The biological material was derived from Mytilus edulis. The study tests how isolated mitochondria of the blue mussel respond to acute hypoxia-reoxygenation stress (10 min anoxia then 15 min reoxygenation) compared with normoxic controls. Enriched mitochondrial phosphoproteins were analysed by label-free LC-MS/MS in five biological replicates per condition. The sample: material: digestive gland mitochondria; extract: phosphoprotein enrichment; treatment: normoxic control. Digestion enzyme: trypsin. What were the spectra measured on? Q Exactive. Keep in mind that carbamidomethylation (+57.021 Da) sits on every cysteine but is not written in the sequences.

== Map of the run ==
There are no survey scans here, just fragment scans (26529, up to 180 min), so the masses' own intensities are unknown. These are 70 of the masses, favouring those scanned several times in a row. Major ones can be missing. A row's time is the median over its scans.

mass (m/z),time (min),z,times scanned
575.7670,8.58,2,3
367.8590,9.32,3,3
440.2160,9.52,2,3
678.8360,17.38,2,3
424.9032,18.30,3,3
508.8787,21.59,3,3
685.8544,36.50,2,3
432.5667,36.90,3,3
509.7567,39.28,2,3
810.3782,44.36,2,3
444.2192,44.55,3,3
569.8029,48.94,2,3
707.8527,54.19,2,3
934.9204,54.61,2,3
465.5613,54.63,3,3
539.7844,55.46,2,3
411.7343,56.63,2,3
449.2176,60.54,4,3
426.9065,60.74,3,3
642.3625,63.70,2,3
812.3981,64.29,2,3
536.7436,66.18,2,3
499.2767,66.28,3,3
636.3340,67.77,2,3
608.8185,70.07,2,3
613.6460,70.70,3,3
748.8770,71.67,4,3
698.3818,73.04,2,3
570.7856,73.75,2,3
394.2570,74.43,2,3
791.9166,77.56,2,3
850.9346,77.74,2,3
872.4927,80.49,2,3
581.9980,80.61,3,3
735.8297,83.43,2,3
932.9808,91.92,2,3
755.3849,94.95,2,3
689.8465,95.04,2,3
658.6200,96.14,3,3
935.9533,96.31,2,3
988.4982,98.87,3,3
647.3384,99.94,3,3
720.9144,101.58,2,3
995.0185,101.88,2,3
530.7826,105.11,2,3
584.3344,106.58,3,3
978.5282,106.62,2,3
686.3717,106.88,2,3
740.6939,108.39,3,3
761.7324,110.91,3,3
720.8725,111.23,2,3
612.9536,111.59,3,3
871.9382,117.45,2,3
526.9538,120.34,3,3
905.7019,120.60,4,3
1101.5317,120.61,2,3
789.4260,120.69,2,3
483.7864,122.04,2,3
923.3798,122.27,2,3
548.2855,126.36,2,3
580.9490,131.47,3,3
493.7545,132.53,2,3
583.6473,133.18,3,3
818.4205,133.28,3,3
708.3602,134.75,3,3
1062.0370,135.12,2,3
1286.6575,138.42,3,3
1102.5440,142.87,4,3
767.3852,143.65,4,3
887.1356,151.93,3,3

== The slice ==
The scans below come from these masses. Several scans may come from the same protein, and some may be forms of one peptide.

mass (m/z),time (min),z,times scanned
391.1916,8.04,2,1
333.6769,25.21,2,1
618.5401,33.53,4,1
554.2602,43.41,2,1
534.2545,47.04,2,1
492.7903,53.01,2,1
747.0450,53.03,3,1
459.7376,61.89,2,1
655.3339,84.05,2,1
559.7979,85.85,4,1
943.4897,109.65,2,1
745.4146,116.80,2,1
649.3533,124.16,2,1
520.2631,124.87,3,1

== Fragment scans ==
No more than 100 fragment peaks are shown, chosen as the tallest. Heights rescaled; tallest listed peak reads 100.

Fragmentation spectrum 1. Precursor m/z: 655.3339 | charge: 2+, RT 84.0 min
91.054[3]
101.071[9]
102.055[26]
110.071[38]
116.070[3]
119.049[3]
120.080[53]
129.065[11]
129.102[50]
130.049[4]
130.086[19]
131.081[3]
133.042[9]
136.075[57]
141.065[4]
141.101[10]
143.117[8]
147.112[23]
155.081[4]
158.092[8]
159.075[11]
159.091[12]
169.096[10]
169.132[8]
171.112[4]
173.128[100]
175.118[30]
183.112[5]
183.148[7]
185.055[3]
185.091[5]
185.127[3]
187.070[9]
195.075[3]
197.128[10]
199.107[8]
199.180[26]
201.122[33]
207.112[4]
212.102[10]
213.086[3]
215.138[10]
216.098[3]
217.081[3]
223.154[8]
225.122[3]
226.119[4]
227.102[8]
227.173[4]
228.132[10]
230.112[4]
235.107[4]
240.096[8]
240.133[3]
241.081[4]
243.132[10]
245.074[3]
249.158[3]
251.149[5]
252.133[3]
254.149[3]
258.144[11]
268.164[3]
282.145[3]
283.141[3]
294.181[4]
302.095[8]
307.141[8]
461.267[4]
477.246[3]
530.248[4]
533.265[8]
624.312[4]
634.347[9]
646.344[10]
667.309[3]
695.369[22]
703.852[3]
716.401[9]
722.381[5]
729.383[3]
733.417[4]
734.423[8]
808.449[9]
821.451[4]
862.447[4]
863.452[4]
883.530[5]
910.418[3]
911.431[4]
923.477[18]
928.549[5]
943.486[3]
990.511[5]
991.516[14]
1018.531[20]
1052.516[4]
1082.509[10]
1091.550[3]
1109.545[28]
Sequences that fit:
#1 SLGEDISFNTVK | very high, 99%
Annotation: imm. E 102.06; imm. F 120.08; y1-H2O 129.10; y1-NH3 130.09; y1 147.11; a2 173.13; b2-H2O 183.11; b2 201.12; b3-H2O 240.13; b3 258.14; internal GED 302.10; y4 461.27; y6 695.37; y7 808.45; y8 923.48; y9 1052.52; y10 1109.55

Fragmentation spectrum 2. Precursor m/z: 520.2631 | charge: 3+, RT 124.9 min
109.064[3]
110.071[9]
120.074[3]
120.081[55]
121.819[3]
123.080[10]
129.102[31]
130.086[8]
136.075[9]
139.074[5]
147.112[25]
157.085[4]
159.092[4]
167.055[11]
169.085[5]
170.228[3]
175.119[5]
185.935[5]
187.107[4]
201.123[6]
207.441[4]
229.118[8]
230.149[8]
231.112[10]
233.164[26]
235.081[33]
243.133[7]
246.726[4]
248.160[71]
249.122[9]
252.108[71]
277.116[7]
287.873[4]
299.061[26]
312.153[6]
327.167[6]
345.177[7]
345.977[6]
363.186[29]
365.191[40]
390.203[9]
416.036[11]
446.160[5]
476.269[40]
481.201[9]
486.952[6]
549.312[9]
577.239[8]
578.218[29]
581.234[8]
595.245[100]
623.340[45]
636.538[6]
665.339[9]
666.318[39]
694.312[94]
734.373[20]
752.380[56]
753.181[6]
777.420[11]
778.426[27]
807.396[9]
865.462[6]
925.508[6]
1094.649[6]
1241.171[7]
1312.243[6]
Sequences that fit:
#1 NHIDDVIEFLDTK | very high, 99%
Annotation: imm. H 110.07; imm. F 120.08; y1-H2O 129.10; y1-NH3 130.09; y1 147.11; internal ID-CO 201.12; internal ID 229.12; y2-H2O 230.15; b2-NH3 235.08; internal IE 243.13; y2 248.16; internal EF-CO 249.12; b2 252.11; internal EF 277.12; y3-H2O 345.18; y3 363.19; b3 365.19; internal IEF 390.20; y4 476.27; internal HIDD 481.20; b5-H2O 577.24; b5-NH3 578.22; b5 595.25; y5 623.34; a6 666.32; b6 694.31; y6-H2O 734.37; y6 752.38; b7 807.40; y7 865.46

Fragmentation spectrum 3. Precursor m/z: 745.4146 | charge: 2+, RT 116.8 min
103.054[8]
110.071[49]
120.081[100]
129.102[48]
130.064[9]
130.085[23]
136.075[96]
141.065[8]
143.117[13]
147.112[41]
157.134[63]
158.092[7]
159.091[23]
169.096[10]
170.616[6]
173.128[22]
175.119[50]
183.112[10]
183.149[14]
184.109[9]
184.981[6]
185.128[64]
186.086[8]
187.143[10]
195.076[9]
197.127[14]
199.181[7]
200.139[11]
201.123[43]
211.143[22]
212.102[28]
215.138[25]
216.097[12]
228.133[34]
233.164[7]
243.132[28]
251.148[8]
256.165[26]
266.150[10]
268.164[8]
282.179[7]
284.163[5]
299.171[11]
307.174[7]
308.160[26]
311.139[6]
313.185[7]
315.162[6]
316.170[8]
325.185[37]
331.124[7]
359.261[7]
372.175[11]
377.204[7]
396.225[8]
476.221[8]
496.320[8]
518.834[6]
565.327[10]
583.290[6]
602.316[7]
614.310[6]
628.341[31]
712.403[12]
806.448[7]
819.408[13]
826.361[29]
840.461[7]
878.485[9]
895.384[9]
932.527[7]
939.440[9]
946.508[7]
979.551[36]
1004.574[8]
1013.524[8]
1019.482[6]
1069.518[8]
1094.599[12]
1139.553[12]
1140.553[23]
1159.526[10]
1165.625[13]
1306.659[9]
Sequences that fit: unassigned

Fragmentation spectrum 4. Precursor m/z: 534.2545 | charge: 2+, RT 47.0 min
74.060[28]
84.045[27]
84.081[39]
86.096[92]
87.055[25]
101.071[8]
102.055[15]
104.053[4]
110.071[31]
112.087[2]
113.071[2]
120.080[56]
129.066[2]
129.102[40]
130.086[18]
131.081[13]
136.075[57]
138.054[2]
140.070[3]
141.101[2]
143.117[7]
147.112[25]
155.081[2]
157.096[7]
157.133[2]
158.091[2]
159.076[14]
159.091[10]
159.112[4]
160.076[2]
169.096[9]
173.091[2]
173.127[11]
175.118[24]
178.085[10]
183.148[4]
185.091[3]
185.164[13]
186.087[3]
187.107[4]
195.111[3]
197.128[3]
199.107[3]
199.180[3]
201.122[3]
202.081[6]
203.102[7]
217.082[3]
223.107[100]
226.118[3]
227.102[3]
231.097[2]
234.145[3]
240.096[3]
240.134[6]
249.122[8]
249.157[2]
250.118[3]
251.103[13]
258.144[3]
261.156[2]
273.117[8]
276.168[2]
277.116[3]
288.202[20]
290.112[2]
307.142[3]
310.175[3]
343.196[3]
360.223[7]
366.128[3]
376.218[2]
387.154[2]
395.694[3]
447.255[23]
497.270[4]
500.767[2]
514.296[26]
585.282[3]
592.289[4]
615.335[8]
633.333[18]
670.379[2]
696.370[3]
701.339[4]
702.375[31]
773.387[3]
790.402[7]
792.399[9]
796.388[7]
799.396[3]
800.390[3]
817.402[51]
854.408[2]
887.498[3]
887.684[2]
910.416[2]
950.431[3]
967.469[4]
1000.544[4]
Sequences that fit:
#1 SYDSTPELR | very high, 99%
Annotation: imm. T 74.06; imm. E-H2O 84.05; imm. L/I 86.10; imm. E 102.06; imm. R-NH3 112.09; imm. Y 136.08; y1-NH3 158.09; y1 175.12; a2 223.11; b2 251.10; y2 288.20; b3 366.13; y4-NH3 497.27; y4 514.30; y6 702.38; y7-H2O 799.40; y7 817.40

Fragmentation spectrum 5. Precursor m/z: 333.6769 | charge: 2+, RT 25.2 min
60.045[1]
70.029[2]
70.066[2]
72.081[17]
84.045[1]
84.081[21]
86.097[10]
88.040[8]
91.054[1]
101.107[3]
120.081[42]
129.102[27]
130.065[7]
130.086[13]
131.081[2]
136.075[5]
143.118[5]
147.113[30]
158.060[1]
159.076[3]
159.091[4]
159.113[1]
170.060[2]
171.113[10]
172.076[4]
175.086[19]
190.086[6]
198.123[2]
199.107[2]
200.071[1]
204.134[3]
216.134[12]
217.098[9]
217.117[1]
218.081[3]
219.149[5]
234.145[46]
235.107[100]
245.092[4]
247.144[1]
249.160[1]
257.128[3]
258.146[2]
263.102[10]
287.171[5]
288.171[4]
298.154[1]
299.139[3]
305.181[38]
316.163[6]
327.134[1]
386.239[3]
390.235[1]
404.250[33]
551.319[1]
Sequences that fit: no peptide assigned

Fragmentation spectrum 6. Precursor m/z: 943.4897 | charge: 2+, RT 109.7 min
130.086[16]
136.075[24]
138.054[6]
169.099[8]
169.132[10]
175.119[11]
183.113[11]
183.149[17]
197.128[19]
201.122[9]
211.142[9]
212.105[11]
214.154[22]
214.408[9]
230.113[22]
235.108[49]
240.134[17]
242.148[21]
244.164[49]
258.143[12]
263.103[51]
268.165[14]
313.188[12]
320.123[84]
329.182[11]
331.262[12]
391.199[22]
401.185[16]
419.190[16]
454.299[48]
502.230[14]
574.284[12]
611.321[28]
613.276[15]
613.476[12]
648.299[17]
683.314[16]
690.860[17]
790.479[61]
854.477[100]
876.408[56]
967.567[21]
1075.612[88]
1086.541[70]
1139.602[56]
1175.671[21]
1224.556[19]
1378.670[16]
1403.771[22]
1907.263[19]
Sequences that fit:
#1 DFGVTQVGDIPVGM[Oxidation]PIPK | very high, 99%
Annotation: y1-NH3 130.09; internal PV-CO 169.13; internal VT-H2O 183.11; internal IP-CO 183.15; internal PV 197.13; internal VT 201.12; internal IP 211.14; internal TQ 230.11; a2 235.11; internal GVT-H2O 240.13; y2 244.16; internal GVT 258.14; b2 263.10; b3 320.12; internal VTQ 329.18; a4 391.20; b4-H2O 401.19; b4 419.19; y4 454.30; b5-H2O 502.23; y12-NH3++ 611.32; b6 648.30; y8-CH4SO 790.48; y8 854.48; y9 967.57; y11-CH4SO 1075.61; y11 1139.60

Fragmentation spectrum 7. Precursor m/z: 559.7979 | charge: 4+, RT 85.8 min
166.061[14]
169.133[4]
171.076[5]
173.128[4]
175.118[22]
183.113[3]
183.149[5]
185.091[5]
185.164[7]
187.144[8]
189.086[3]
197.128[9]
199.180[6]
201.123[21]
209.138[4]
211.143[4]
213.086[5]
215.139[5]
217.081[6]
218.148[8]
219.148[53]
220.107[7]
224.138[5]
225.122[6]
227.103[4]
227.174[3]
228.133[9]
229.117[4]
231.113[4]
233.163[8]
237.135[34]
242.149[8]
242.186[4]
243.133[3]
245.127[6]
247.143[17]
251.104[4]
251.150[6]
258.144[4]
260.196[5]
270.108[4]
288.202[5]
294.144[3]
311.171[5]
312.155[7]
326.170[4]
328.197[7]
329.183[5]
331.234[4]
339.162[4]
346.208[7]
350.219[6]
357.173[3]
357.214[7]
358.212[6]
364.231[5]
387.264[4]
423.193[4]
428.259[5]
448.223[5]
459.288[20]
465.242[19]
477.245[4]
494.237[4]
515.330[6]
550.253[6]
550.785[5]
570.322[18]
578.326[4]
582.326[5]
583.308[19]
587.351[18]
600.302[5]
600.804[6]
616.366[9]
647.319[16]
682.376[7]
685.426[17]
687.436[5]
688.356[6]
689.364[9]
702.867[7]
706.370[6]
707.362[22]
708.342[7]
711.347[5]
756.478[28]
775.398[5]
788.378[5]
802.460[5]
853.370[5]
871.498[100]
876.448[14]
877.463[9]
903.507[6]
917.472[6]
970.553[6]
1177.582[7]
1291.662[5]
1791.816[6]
Sequences that fit:
#1 VHLDIQVGEHAVDYAQIQAK isolated at M+2 | high, 95%
Annotation: y2-NH3 201.12; a2 209.14; y2 218.15; b2 237.14; y3-H2O 328.20; y3-NH3 329.18; y3 346.21; b3 350.22; y4 459.29; b4 465.24; y13+++ 477.25; y5-NH3 570.32; b5 578.33; y5 587.35; b11++ 600.30; b11++ isotope 600.80; b6-NH3 689.36; b13++ 707.36; y16-H2O++ 876.45

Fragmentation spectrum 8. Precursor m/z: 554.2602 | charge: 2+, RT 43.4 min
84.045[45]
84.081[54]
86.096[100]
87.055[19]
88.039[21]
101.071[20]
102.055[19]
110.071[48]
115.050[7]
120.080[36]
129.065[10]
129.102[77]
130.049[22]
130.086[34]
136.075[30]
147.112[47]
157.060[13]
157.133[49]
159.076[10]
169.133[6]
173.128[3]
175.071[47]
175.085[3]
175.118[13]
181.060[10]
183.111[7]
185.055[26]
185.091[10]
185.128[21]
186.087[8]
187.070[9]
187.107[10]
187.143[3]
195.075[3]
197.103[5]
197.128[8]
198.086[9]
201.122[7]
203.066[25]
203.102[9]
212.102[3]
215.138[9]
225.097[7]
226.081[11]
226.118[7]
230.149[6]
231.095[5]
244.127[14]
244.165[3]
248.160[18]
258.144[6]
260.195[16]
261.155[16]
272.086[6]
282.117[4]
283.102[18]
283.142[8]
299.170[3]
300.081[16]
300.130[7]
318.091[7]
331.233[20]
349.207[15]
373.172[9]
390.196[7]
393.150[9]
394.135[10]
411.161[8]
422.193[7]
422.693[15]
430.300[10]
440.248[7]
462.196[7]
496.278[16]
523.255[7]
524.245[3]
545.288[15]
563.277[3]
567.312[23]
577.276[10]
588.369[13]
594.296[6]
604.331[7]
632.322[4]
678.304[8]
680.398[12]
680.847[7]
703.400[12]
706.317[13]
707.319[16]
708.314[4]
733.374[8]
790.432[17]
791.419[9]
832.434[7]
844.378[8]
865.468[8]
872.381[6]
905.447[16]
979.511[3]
Sequences that fit:
#1 DSDSDSAVALK | very high, 99%
Annotation: imm. K-NH3 84.08; imm. L/I 86.10; a1 88.04; y1-H2O 129.10; y1-NH3 130.09; y1 147.11; a2 175.07; b2-H2O 185.06; b2 203.07; internal SAV 258.14; y2 260.20; b3-H2O 300.08; b3 318.09; y3 331.23; internal DSAV 373.17; y4 430.30; y6 588.37; y7 703.40; y8 790.43; y9 905.45

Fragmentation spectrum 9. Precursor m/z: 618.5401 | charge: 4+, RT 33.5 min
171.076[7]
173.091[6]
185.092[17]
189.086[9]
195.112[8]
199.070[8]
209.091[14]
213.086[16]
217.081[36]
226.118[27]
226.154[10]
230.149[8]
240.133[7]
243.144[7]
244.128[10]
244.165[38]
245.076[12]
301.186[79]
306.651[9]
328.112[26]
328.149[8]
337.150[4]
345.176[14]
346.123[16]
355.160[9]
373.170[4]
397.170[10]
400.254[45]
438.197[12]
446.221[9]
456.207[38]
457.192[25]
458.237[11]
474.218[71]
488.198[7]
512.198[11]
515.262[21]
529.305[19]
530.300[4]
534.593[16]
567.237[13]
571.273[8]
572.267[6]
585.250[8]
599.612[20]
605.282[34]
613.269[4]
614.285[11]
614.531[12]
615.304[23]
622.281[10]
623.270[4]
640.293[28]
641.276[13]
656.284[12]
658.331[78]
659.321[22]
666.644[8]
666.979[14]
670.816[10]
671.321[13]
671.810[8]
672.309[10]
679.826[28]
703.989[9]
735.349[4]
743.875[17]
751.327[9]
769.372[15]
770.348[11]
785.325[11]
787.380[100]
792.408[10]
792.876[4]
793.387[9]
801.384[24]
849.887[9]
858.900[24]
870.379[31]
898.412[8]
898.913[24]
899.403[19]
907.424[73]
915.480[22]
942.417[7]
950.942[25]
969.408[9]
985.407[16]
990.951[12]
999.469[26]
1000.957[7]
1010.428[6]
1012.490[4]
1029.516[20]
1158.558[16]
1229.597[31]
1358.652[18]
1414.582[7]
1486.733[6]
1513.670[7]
Sequences that fit: unidentified

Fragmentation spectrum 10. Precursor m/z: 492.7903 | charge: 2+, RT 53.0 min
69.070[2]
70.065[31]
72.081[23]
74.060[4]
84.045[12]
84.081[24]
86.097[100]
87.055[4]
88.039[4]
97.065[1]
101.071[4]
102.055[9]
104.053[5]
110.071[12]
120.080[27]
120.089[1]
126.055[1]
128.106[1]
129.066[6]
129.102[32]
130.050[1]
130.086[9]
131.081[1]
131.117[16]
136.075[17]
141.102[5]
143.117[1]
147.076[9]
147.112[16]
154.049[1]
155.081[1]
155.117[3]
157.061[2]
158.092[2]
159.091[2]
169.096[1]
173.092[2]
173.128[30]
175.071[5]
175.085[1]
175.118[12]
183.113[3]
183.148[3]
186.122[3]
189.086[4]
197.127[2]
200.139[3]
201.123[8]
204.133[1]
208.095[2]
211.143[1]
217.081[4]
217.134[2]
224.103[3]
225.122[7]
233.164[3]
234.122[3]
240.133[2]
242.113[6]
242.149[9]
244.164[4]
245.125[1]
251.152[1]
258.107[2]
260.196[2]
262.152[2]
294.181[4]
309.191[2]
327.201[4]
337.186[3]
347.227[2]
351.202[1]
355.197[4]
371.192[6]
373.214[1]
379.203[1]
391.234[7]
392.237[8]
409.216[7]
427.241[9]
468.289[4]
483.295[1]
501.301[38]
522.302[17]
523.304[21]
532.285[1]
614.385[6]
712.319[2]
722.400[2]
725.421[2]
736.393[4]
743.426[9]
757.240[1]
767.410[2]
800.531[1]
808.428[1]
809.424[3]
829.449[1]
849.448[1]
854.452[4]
Sequences that fit:
#1 LQEIPGSIK | very high, 99%
Annotation: imm. P 70.07; imm. E-H2O 84.05; imm. K-NH3 84.08; imm. L/I 86.10; imm. Q 101.07; imm. E 102.06; y1-H2O 129.10; y1-NH3 130.09; y1 147.11; internal PGS-H2O 224.10; b2-NH3 225.12; internal PGS 242.11; b2 242.15; y5++ 251.15; y2 260.20; y3 347.23; internal IPGS 355.20; b3 371.19; y8-H2O++ 427.24; y5-H2O 483.30; y5 501.30; y6 614.39; y7-H2O 725.42; y7 743.43; y8-NH3 854.45

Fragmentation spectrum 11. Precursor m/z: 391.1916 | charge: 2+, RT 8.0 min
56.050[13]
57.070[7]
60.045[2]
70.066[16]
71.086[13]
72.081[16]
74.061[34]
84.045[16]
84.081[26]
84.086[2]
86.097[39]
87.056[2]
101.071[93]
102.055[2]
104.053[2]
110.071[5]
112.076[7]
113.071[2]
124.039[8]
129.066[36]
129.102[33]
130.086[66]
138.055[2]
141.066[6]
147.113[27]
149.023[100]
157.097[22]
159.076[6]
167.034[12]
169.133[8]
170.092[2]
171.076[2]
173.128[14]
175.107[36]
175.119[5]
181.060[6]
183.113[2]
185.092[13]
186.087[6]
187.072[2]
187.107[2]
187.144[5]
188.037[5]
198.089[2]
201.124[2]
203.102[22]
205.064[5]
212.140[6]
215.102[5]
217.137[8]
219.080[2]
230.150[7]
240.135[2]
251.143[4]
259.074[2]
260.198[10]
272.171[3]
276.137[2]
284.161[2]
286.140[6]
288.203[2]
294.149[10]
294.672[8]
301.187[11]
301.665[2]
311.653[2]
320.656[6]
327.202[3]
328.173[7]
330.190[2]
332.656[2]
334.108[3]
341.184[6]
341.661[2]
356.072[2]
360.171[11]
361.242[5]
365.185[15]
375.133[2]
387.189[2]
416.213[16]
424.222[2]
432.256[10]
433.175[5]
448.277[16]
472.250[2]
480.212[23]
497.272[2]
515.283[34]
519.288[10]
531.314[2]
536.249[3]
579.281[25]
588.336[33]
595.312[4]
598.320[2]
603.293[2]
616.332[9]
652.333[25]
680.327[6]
Sequences that fit:
#1 TTVDAM[Oxidation]K | very high, 99%
Annotation: imm. V 72.08; a1 74.06; imm. K-NH3 84.08; imm. M 104.05; y1-H2O 129.10; y1-NH3 130.09; y1 147.11; a2 175.11; b2-H2O 185.09; b2 203.10; y2-CH4SO 230.15; y2-H2O 276.14; b3-H2O 284.16; internal VDA 286.14; y2 294.15; y3-CH4SO 301.19; internal DAM[Oxidation] 334.11; y3 365.19; internal TVDA 387.19; y4-CH4SO 416.21; internal VDAM[Oxidation] 433.18; y4 480.21; y5-CH4SO 515.28; y5 579.28; y6-CH4SO 616.33; y6 680.33

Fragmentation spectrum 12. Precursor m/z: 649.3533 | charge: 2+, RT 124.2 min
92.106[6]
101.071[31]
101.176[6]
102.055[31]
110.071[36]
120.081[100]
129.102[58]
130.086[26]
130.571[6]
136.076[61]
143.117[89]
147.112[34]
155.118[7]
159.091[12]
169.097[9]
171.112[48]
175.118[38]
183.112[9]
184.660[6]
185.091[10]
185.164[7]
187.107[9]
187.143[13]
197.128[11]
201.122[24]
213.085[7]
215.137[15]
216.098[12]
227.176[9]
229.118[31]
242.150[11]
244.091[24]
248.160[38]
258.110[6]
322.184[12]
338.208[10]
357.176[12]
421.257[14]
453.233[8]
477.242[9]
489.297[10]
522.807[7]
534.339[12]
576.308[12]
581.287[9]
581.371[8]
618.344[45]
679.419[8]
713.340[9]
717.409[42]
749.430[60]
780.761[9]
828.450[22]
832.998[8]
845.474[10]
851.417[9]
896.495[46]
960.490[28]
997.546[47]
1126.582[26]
Sequences that fit:
#1 [Gln->pyro-Glu]-QLLDQVEQITK | very high, 99%
Annotation: imm. Q 101.07; imm. E 102.06; y1-H2O 129.10; y1-NH3 130.09; y1 147.11; a2 197.13; y2 248.16; b3 338.21; internal LDQ 357.18; b4 453.23; y4 489.30; b5 581.29; y5 618.34; y6 717.41; y7-NH3 828.45; y7 845.47; y8 960.49

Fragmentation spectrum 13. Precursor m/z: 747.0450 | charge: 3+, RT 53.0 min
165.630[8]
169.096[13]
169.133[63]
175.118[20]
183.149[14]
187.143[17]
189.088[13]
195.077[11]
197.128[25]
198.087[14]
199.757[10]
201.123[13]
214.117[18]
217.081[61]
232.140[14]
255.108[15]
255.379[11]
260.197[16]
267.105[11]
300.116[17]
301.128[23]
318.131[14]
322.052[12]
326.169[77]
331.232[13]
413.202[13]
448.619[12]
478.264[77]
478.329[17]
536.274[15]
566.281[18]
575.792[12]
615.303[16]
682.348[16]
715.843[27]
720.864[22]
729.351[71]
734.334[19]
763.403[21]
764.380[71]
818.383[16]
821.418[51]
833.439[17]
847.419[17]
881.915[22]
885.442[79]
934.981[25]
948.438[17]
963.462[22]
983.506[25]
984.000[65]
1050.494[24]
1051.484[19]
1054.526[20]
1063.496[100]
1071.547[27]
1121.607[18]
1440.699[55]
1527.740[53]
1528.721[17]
Sequences that fit:
#1 GSQPVEISPIEQSHRDPAYK isolated at M+1 | high, 90%
Annotation: b3-H2O 255.11; internal PVE 326.17; y4 478.26; y12++ 720.86; y13++ 764.38; y15++ 885.44; y16++ 934.98; y17++ 983.51; y17++ isotope 984.00; y12 1440.70; y13 1527.74

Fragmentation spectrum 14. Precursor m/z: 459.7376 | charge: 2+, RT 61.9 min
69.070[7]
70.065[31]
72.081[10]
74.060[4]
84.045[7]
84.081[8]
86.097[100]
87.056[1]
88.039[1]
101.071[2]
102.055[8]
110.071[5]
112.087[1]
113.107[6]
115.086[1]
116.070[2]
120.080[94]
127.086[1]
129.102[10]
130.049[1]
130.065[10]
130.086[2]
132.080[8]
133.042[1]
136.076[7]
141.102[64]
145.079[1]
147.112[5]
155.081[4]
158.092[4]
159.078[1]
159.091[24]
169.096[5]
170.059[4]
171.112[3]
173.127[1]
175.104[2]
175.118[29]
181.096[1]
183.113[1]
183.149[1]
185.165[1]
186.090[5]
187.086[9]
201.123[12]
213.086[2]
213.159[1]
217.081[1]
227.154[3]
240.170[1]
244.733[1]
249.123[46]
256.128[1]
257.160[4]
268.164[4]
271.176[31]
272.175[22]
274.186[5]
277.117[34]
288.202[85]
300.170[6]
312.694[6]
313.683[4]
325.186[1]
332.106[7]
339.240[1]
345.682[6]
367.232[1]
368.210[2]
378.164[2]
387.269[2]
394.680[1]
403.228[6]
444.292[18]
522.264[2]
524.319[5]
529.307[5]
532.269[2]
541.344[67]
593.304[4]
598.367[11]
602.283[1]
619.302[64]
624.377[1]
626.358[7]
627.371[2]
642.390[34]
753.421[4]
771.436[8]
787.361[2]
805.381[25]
Sequences that fit:
#1 IWSEDIR | very high, 99%
Annotation: imm. E-H2O 84.05; imm. L/I 86.10; imm. D 88.04; imm. E 102.06; imm. R-NH3 112.09; y1-NH3 158.09; imm. W 159.09; y1 175.12; y2-NH3 271.18; a2 272.18; y2 288.20; b2 300.17; internal SED 332.11; y6-NH3++ 394.68; y3 403.23; y4 532.27; y5 619.30; y6 805.38

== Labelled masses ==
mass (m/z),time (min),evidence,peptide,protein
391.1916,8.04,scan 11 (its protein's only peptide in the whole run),TTVDAM[Oxidation]K,Charged multivesicular body protein 5 (A0A8S3S1Y0) (rests on one peptide)
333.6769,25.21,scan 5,unlabelled,-
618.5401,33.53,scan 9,unlabelled,-
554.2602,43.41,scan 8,DSDSDSAVALK,DOCK9_10_11 (A0A8S3VSX7)
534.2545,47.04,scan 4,SYDSTPELR,DOCK9_10_11 (A0A8S3VSX7)
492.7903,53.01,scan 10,LQEIPGSIK,DOCK9_10_11 (A0A8S3VSX7)
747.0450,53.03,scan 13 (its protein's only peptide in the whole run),GSQPVEISPIEQSHRDPAYK isolated at M+1,DNAI2 (A0A8S3V3F2) (rests on one peptide)
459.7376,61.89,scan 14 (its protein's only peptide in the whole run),IWSEDIR,DNAI2 (A0A8S3V3F2) (rests on one peptide)
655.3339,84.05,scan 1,SLGEDISFNTVK,DOCK9_10_11 (A0A8S3VSX7)
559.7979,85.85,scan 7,VHLDIQVGEHAVDYAQIQAK isolated at M+2,TMED4_9_11 (A0A8S3TF10)
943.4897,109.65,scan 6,DFGVTQVGDIPVGM[Oxidation]PIPK,STAS domain-containing protein (A0A8S3RGW0)
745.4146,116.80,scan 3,unlabelled,-
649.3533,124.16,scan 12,[Gln->pyro-Glu]-QLLDQVEQITK,TMED4_9_11 (A0A8S3TF10)
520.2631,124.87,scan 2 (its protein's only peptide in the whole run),NHIDDVIEFLDTK,"Phosphatidylinositol 3,4,5-trisphosphate 3-phosphatase and dual-specificity protein phosphatase PTEN (A0A8S3SBM2) (rests on one peptide)"

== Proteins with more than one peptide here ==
- Scans 1, 4, 8 and 10: 4 peptides of DOCK9_10_11 (MEDL_69289, A0A8S3VSX7). These scans cover residues 577-585, 638-648, 853-864 and 1590-1598 of its 2043 residues.
- Scans 7 and 12: 2 peptides of TMED4_9_11 (MEDL_44841, A0A8S3TF10). These scans cover residues 119-138 and 150-160 of its 215 residues.
- Scans 13 and 14: 2 peptides of DNAI2 (MEDL_60548, A0A8S3V3F2). These scans cover residues 227-246 and 368-374 of its 641 residues.